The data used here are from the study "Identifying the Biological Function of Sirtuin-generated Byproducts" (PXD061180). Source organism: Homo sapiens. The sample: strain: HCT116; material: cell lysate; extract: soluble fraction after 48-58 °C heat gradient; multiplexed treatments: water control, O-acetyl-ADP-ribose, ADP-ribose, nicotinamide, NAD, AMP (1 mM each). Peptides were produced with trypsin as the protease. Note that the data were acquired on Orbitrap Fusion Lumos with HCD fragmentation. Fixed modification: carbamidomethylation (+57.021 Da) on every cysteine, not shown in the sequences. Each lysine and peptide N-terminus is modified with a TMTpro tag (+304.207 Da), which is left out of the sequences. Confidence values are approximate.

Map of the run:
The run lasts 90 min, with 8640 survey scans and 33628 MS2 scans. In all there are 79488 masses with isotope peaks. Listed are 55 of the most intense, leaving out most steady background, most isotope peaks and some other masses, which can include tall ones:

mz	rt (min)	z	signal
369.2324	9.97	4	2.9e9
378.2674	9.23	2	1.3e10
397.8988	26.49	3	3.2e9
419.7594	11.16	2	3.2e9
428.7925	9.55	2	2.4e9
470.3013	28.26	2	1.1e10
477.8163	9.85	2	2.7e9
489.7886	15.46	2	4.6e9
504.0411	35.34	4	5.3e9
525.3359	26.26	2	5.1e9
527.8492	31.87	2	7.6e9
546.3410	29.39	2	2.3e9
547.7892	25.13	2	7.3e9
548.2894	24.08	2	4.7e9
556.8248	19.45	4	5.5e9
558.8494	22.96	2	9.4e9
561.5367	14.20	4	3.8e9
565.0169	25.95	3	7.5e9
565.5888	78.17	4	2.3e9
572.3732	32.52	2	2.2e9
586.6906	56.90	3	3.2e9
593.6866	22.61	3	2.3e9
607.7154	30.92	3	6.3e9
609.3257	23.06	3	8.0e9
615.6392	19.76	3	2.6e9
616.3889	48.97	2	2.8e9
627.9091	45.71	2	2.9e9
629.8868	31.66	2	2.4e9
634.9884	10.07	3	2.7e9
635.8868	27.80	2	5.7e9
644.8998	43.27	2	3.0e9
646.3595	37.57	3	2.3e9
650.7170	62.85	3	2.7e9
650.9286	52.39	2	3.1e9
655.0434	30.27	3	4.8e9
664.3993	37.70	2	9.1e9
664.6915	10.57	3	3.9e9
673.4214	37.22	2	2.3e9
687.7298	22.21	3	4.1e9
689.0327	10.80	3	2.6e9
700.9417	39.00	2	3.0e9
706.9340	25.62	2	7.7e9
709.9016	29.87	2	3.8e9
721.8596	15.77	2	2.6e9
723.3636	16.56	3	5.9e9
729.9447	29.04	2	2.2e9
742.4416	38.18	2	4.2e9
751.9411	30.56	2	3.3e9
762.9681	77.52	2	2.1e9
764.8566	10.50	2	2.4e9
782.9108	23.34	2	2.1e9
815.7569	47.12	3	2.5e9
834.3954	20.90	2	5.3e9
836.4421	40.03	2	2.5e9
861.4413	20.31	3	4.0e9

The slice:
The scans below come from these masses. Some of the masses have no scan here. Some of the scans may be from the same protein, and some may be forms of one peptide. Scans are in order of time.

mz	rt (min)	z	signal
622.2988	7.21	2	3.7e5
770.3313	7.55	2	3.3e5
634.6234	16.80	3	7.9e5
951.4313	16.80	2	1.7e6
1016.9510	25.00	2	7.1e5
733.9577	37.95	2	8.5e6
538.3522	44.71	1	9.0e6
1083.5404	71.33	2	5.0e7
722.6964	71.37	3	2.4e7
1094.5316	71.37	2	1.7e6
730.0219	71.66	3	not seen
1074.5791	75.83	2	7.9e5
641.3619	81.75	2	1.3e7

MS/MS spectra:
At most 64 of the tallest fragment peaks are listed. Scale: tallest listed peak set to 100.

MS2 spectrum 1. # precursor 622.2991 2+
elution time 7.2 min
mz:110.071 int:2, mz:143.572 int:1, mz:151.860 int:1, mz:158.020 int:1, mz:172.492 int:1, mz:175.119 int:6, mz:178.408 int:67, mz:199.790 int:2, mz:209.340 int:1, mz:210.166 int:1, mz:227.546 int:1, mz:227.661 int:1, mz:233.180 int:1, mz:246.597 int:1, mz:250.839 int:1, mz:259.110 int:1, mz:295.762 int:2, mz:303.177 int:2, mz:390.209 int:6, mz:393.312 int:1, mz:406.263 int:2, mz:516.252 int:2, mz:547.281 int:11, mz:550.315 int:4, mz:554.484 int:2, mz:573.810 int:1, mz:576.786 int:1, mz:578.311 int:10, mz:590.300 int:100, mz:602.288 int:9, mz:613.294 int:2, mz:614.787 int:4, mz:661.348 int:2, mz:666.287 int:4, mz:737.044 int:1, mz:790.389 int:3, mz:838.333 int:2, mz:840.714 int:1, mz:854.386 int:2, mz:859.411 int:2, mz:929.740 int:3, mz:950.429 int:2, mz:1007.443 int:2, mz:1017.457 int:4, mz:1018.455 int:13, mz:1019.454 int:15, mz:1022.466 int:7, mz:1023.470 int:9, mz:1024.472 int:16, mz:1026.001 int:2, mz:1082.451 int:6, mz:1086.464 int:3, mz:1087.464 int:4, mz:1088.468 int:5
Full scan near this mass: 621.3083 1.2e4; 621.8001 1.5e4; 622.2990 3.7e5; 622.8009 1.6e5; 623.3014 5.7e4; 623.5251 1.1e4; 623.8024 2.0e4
Rank 1: TGDM[Oxidation]ESQR (90%)
Source protein: Tubulin-specific chaperone C (TBCC, Q15814)
Peak identities: 175.119 y1, 303.177 y2, 390.209 y3, 406.263 b1, 550.315 a3, 578.311 b3, 590.300 prec-64^2, 602.288 y5-64, 613.294 prec-18^2, 661.348 b4-64, 666.287 y5, 790.389 b5-64, 838.333 y7, 854.386 b5

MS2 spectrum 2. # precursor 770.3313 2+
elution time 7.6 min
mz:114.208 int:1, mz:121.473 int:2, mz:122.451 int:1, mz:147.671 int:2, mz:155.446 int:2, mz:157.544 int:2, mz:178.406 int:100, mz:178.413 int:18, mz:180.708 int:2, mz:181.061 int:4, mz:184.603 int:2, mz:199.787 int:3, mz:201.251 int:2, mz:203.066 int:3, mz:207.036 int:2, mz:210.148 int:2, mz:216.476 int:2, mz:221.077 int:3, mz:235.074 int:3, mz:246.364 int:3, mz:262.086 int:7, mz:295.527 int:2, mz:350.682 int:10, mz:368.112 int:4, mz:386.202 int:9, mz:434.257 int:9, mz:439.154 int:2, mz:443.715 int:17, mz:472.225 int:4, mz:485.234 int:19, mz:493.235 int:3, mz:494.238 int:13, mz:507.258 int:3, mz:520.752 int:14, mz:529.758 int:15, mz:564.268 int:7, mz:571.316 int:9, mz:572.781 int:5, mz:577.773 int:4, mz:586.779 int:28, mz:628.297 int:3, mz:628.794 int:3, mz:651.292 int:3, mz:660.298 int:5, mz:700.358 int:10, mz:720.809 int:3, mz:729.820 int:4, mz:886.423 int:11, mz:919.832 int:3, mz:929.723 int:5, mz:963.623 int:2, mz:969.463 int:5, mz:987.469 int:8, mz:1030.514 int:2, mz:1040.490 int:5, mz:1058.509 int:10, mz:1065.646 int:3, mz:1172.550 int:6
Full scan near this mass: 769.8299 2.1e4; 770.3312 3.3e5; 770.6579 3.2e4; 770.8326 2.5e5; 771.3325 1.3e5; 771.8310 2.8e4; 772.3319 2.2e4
Rank 1: EHEADTANM[Oxidation]SD (99%)
Source protein: N-alpha-acetyltransferase 15, NatA auxiliary subunit (NAA15, Q9BXJ9)
Peak identities: 203.066 y2-18, 221.077 y2, 235.074 int. M[Oxidation]S, 262.086 int. NM[Oxidation], 368.112 y3, 434.257 b1, 443.715 b5^2, 485.234 b6-18^2, 494.238 b6^2, 520.752 b7-18^2, 529.758 b7^2, 571.316 b2, 577.773 b8-18^2, 586.779 b8^2, 651.292 b9-18^2, 660.298 b9^2, 700.358 b3, 886.423 b5, 969.463 b6-18, 987.469 b6, 1030.514 a7, 1040.490 b7-18, 1058.509 b7, 1172.550 b8

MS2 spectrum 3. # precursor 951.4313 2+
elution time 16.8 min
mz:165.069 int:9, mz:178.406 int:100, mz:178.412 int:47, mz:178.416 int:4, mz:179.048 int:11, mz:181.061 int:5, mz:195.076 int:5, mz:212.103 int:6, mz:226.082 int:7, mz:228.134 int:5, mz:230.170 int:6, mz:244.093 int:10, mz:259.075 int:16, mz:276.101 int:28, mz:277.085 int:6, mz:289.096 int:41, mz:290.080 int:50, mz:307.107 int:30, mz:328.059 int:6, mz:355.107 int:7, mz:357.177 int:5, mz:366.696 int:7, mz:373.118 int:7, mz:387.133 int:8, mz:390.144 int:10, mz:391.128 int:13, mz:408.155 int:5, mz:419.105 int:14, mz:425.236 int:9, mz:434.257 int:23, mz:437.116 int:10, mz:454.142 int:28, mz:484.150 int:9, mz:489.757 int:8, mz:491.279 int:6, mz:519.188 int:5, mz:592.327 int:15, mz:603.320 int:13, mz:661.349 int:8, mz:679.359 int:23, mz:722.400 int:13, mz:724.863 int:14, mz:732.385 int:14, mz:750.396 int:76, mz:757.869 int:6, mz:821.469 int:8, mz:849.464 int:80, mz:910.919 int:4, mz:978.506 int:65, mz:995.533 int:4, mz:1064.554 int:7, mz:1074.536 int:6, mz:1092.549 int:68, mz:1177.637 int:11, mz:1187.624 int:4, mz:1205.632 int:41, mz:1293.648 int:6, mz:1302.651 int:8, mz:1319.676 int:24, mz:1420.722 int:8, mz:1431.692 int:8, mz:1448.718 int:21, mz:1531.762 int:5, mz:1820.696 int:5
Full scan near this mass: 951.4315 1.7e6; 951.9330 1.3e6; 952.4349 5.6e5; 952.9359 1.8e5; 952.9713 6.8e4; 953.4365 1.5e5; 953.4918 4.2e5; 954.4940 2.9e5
Rank 1: EGTSAVENLNEM[Oxidation]QC (99%)
Source protein: N-alpha-acetyltransferase 15, NatA auxiliary subunit (NAA15, Q9BXJ9)
Peak identities: 179.048 y1, 226.082 int. EN-18, 228.134 int. NL, 244.093 int. EN, 259.075 int. EM[Oxidation]-18, 276.101 int. M[Oxidation]Q, 277.085 int. EM[Oxidation], 289.096 y2-18, 290.080 y2-17, 307.107 y2, 357.177 int. ENL, 373.118 int. NEM[Oxidation]-18, 390.144 y3-64, 391.128 int. NEM[Oxidation], 434.257 b1, 437.116 y3-17, 454.142 y3, 491.279 b2, 519.188 y4-64, 592.327 b3, 661.349 b4-18, 679.359 b4, 722.400 a5, 732.385 b5-18, 750.396 b5, 821.469 a6, 849.464 b6, 978.506 b7, 1064.554 a8, 1074.536 b8-18, 1092.549 b8, 1177.637 a9, 1187.624 b9-18, 1205.632 b9, 1302.651 b10-17, 1319.676 b10, 1420.722 a11, 1431.692 b11-17, 1448.718 b11, 1531.762 b12-64

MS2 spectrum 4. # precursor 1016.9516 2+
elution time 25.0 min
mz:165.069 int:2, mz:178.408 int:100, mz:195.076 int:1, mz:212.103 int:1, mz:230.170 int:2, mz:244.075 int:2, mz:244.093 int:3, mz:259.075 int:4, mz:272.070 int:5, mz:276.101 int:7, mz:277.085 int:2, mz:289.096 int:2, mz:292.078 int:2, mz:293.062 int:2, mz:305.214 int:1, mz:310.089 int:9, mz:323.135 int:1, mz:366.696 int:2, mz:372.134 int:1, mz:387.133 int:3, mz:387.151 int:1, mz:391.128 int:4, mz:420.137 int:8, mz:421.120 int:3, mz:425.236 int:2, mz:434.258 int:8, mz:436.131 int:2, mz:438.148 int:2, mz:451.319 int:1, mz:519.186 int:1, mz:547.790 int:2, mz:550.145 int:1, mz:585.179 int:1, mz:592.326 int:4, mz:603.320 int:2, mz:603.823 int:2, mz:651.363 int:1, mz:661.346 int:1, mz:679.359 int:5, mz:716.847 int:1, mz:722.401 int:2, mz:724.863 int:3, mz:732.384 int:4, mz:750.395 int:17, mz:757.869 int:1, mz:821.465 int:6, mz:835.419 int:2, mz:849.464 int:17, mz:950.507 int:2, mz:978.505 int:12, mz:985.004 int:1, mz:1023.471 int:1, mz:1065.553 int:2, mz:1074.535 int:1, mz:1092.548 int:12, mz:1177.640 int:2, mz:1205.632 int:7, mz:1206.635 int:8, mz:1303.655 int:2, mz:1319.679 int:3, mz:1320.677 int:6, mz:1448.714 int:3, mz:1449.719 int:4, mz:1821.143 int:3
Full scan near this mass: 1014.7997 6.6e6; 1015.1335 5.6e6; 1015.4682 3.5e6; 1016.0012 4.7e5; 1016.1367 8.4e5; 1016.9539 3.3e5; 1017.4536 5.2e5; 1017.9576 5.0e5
Relative to scan 3, this peptide measures about 131.04 Da heavier. Shared peaks include that scan's b4, b5, b6, b7, b8, b9, b10 and b11. Shifted by that mass: that scan's y1 to 310.089 (y2 here), y2 to 438.148 (y3 here), y3 to 585.179 (y4 here).
Rank 1: EGTSAVENLNEM[Oxidation]QCM (99%)
Source protein: N-alpha-acetyltransferase 15, NatA auxiliary subunit (NAA15, Q9BXJ9)
Peak identities: 292.078 y2-18, 305.214 tag ion, 310.089 y2, 391.128 int. NEM[Oxidation], 420.137 y3-18, 421.120 y3-17, 434.258 b1, 436.131 int. M[Oxidation]QC, 438.148 y3, 519.186 int. NEM[Oxidation]Q, 585.179 y4, 592.326 b3, 651.363 a4, 661.346 b4-18, 679.359 b4, 722.401 a5, 732.384 b5-18, 750.395 b5, 821.465 a6, 849.464 b6, 950.507 a7, 978.505 b7, 1074.535 b8-18, 1092.548 b8, 1177.640 a9, 1205.632 b9, 1206.635 b9 isotope, 1319.679 b10, 1448.714 b11, 1449.719 b11 isotope

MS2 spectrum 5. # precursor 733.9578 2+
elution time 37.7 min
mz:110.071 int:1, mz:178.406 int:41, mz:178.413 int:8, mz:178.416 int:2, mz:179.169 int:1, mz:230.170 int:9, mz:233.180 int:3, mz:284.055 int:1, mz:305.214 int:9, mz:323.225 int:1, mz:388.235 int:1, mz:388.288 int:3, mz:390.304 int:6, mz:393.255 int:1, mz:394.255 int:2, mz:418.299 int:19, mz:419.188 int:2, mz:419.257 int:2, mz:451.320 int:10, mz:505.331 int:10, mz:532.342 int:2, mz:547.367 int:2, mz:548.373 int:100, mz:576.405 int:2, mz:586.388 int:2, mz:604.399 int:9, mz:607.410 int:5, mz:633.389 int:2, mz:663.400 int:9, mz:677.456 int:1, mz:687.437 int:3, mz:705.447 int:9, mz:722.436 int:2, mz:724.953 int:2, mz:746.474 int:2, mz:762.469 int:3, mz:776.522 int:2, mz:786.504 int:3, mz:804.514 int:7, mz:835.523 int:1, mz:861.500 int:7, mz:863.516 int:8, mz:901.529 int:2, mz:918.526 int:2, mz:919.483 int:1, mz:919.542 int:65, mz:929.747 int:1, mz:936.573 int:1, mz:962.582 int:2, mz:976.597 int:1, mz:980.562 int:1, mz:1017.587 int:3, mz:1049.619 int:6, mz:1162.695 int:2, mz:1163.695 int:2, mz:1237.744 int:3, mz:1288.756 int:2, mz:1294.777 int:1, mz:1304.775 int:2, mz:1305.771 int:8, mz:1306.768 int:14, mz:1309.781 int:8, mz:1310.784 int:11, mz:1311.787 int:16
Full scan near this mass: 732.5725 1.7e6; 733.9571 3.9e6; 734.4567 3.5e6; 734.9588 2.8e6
Rank 1: LSVTVDPK (99%)
Source protein: Vigilin (HDLBP, Q00341)
Peak identities: 305.214 tag ion, 390.304 a1, 418.299 b1, 451.320 y1, 505.331 b2, 548.373 y2, 576.405 a3, 586.388 b3-18, 604.399 b3, 663.400 y3, 677.456 a4, 687.437 b4-18, 705.447 b4, 724.953 prec-18^2, 762.469 y4, 776.522 a5, 786.504 b5-18, 804.514 b5, 863.516 y5, 901.529 b6-18, 919.542 b6, 962.582 y6, 1049.619 y7
Likely interfering peptide: NLDITGVK, charge 2, m/z 734.45; its peaks: 532.342 b2, 607.410 y3, 861.500 b5, 918.526 b6, 936.573 y6, 1017.587 b7

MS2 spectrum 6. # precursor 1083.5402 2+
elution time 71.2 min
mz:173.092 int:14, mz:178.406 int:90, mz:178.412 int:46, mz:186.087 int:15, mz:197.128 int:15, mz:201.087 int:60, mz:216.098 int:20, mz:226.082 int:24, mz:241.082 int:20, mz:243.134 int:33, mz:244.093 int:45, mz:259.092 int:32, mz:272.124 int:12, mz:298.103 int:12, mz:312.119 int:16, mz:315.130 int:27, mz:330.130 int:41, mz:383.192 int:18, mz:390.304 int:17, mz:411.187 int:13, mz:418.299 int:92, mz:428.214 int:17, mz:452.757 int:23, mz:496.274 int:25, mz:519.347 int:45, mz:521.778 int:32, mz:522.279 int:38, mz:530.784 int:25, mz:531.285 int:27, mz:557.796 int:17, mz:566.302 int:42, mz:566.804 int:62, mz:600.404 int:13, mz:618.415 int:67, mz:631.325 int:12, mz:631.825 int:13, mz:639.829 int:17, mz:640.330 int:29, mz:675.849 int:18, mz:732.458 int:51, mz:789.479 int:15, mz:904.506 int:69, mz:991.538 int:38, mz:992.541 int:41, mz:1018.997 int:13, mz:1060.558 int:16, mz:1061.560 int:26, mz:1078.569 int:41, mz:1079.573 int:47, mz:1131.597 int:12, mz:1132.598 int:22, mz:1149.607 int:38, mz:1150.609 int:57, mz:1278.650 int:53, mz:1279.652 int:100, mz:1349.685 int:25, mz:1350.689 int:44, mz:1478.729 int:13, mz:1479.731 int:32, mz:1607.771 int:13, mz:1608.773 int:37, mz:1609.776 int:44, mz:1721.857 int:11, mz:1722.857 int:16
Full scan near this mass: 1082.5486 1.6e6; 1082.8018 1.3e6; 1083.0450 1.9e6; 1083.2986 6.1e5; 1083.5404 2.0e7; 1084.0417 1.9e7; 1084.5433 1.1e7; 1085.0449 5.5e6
Rank 1: ITVNGDSSAEAEELANEI (99%)
Source protein: N-alpha-acetyltransferase 15, NatA auxiliary subunit (NAA15, Q9BXJ9)
Peak identities: 243.134 y2-18, 272.124 int. AEA, 312.119 int. EAE-18, 315.130 int. ANE, 330.130 int. EAE, 390.304 a1, 418.299 b1, 428.214 y4-18, 519.347 b2, 600.404 b3-18, 618.415 b3, 732.458 b4, 789.479 b5, 904.506 b6, 991.538 b7, 992.541 b7 isotope, 1060.558 b8-18, 1078.569 b8, 1079.573 b8 isotope, 1131.597 b9-18, 1149.607 b9, 1278.650 b10, 1349.685 b11, 1478.729 b12, 1607.771 b13

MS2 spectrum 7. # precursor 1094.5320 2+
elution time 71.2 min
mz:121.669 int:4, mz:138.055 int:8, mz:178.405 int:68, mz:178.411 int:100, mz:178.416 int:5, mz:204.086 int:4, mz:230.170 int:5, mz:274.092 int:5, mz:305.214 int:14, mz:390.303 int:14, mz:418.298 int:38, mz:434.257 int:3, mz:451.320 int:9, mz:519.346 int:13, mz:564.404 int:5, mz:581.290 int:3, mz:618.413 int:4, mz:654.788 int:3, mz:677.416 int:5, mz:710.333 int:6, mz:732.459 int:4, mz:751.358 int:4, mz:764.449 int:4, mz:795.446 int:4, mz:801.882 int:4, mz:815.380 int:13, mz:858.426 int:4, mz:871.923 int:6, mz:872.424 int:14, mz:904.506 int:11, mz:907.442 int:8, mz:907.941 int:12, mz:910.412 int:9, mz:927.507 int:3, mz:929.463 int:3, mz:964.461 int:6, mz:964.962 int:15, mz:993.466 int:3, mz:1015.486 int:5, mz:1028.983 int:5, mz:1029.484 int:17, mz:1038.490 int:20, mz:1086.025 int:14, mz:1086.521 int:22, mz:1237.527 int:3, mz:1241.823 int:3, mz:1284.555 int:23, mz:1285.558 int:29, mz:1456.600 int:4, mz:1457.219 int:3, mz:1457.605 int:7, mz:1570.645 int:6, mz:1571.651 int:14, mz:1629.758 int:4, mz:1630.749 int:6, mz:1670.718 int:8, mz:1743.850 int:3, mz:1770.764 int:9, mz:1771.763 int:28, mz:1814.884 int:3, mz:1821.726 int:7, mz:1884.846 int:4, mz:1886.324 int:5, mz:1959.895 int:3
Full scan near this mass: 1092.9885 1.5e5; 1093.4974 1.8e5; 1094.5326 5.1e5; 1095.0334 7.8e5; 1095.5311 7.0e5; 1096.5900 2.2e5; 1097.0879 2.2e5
Rank 1: ITVNGDSSAEAEELANEI and a sodium ion in place of a proton (+21.982 Da), position not fixed by the fragments (40%); else another sequence or form (60%)
Source protein: N-alpha-acetyltransferase 15, NatA auxiliary subunit (NAA15, Q9BXJ9), if the peptide is right
Peak identities: 305.214 tag ion, 390.303 a1, 418.298 b1, 519.346 b2, 581.290 y5, 618.413 b3, 710.333 y6, 732.459 b4, 904.506 b6, 910.412 y8, 1086.025 prec-17^2, 1086.521 prec-17^2 isotope, 1284.555 y12, 1285.558 y12 isotope, 1456.600 y14, 1457.605 y14 isotope, 1570.645 y15, 1770.764 y17

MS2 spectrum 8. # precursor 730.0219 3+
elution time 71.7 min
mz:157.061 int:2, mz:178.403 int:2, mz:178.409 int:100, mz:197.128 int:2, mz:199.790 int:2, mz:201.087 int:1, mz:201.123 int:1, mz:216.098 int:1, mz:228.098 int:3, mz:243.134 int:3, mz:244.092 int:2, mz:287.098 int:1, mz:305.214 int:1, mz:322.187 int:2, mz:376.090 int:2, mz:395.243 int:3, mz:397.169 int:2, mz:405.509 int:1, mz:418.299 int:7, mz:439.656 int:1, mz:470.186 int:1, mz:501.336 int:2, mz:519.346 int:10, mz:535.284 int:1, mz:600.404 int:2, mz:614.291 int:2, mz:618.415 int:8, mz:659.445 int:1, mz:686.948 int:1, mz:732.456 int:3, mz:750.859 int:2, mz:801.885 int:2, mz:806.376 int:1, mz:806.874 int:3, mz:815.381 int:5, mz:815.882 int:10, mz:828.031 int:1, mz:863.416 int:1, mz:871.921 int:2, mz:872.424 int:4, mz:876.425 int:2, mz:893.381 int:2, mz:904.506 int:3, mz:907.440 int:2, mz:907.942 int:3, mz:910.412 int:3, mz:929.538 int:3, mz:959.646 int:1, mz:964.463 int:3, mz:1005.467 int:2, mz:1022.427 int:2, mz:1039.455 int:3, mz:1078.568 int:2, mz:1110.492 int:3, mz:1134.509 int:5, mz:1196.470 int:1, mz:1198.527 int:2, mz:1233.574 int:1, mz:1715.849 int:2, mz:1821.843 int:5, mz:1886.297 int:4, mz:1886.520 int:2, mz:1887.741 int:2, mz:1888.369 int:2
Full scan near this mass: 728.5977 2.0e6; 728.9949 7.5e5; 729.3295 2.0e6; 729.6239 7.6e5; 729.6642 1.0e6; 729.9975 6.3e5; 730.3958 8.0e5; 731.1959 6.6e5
Rank 1: ITVNGDSSAEAEELANEI + a sodium ion in place of a proton (+21.982 Da) (site open) (40%); else another sequence or form (60%)
Source protein: N-alpha-acetyltransferase 15, NatA auxiliary subunit (NAA15, Q9BXJ9), if the peptide is right
Peak identities: 243.134 y2-18, 305.214 tag ion, 418.299 b1, 501.336 b2-18, 519.346 b2, 600.404 b3-18, 618.415 b3, 732.456 b4, 893.381 y8-17, 904.506 b6, 910.412 y8, 1022.427 y9-17, 1039.455 y9, 1078.568 b8, 1110.492 y10

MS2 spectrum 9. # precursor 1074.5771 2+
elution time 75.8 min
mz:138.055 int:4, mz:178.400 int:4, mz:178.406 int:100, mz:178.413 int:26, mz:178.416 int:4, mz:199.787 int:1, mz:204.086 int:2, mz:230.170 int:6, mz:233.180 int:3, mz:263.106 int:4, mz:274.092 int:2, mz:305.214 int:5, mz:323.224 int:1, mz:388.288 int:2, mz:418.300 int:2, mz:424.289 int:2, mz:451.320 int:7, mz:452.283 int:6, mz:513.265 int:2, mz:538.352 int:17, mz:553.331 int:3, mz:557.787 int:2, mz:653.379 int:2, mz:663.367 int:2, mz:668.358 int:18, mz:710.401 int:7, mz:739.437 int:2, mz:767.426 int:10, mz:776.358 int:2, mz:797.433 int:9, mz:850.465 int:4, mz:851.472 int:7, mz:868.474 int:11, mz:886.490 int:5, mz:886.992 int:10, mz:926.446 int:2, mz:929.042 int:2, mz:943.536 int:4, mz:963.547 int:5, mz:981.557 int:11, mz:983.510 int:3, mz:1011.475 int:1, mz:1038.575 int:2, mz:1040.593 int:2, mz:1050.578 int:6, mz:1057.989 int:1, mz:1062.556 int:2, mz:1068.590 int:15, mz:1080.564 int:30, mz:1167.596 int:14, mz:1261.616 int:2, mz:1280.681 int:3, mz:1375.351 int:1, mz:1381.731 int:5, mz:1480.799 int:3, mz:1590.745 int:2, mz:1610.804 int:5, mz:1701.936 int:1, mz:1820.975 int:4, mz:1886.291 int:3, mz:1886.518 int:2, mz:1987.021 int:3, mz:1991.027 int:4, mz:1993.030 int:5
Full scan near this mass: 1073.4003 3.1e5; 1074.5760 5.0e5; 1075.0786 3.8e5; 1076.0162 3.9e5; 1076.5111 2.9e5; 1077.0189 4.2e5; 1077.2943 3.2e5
Rank 1: FTDVTLSPWSGDSK (99%)
Source protein: Protein Aster-A (GRAMD1A, Q96CP6)
Peak identities: 305.214 tag ion, 424.289 a1, 451.320 y1, 452.283 b1, 538.352 y2, 553.331 b2, 653.379 y3, 668.358 b3, 710.401 y4, 767.426 b4, 797.433 y5, 850.465 b5-18, 868.474 b5, 963.547 b6-18, 981.557 b6, 983.510 y6, 1040.593 a7, 1050.578 b7-18, 1062.556 y7-18, 1068.590 b7, 1080.564 y7, 1167.596 y8, 1280.681 y9, 1381.731 y10, 1480.799 y11, 1610.804 b12

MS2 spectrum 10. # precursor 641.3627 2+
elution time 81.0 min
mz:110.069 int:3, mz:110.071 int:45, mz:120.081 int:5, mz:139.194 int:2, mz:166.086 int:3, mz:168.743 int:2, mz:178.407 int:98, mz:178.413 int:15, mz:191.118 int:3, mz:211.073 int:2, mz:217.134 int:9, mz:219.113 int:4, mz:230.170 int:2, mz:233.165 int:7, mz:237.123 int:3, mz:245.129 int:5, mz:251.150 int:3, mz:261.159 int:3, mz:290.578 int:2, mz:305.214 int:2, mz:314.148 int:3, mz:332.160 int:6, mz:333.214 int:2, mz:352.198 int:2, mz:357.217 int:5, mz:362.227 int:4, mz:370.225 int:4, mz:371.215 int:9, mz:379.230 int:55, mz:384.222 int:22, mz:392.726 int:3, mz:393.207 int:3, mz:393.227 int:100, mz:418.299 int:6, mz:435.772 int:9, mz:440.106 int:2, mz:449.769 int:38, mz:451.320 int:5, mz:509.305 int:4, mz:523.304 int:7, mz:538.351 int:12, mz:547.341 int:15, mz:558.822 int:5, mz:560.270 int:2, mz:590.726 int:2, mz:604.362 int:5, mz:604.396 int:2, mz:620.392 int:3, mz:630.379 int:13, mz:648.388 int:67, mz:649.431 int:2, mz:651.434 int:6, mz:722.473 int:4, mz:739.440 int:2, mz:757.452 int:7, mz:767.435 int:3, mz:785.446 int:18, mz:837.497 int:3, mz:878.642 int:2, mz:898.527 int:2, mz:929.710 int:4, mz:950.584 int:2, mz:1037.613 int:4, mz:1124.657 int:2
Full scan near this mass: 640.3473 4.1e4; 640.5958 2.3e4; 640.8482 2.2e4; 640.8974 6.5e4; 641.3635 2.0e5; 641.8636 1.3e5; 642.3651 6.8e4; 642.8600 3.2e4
Rank 1: IETHLFAF (99%)
Source protein: N-alpha-acetyltransferase 15, NatA auxiliary subunit (NAA15, Q9BXJ9)
Peak identities: 110.071 imm. H, 120.081 imm. F, 166.086 y1, 219.113 y2-18, 233.165 int. LF-28, 237.123 y2, 251.150 int. HL, 261.159 int. LF, 305.214 tag ion, 352.198 int. THL, 384.222 b4-18^2, 393.227 b4^2, 418.299 b1, 449.769 b5^2, 523.304 b6^2, 547.341 b2, 558.822 b7^2, 620.392 a3, 630.379 b3-18, 648.388 b3, 757.452 a4, 767.435 b4-18, 785.446 b4, 898.527 b5

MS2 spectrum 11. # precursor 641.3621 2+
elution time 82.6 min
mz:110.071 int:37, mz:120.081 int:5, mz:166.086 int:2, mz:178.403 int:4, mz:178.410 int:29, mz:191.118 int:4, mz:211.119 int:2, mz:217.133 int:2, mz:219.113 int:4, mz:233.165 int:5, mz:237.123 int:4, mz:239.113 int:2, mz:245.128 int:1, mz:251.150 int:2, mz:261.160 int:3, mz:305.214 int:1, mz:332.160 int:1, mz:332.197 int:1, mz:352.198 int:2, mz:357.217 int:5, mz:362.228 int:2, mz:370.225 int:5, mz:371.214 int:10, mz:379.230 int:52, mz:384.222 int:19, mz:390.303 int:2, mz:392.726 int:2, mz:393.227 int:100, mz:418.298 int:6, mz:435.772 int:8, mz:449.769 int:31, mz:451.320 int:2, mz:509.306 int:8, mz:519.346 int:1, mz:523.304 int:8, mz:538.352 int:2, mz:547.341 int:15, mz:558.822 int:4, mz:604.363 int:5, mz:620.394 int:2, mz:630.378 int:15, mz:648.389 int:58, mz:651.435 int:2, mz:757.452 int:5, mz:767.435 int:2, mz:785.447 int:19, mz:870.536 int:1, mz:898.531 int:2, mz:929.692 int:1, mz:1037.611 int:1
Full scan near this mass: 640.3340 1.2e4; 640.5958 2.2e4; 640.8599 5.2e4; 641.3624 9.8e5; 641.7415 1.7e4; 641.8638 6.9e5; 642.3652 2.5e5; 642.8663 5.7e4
Same precursor as scan 10, but 2 min later. Shared peaks include scan 10's b4, b4^2, b5, b5^2, b6^2, b7^2, y1 and y2.
Rank 1: IETHLFAF (99%)
Source protein: N-alpha-acetyltransferase 15, NatA auxiliary subunit (NAA15, Q9BXJ9)
Peak identities: 110.071 imm. H, 120.081 imm. F, 166.086 y1, 211.119 int. TH-28, 219.113 y2-18, 233.165 int. LF-28, 237.123 y2, 239.113 int. TH, 251.150 int. HL, 261.160 int. LF, 305.214 tag ion, 332.197 int. LFA, 352.198 int. THL, 384.222 b4-18^2, 390.303 a1, 393.227 b4^2, 418.298 b1, 449.769 b5^2, 519.346 a2, 523.304 b6^2, 547.341 b2, 558.822 b7^2, 620.394 a3, 630.378 b3-18, 648.389 b3, 757.452 a4, 767.435 b4-18, 785.447 b4, 870.536 a5, 898.531 b5

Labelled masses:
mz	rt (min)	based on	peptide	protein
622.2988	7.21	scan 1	TGDM[Oxidation]ESQR	TBCC
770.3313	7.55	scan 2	EHEADTANM[Oxidation]SD	NAA15
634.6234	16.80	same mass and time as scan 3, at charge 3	EGTSAVENLNEM[Oxidation]QC	NAA15
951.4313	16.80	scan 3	EGTSAVENLNEM[Oxidation]QC	NAA15
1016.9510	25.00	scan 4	EGTSAVENLNEM[Oxidation]QCM	NAA15
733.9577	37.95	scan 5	LSVTVDPK	HDLBP
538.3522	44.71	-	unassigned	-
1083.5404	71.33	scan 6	ITVNGDSSAEAEELANEI	NAA15
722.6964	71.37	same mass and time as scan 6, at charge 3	ITVNGDSSAEAEELANEI	NAA15
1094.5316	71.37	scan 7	ITVNGDSSAEAEELANEI and a sodium ion in place of a proton (+21.982 Da), position not fixed by the fragments (only a guess)	NAA15, if the peptide is right
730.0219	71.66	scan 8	ITVNGDSSAEAEELANEI plus a sodium ion in place of a proton (+21.982 Da), site not determined (only a guess)	NAA15, if the peptide is right
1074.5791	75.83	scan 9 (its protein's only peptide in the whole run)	FTDVTLSPWSGDSK	GRAMD1A (rests on one peptide)
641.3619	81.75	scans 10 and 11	IETHLFAF	NAA15

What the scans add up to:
- Scans 2, 3, 4, 6, 10 and 11: 5 peptides of N-alpha-acetyltransferase 15, NatA auxiliary subunit (NAA15, Q9BXJ9). These scans cover residues 471-485, 579-589, 672-679 and 849-866 of its 866 residues. Scans 7 and 8 may belong here too.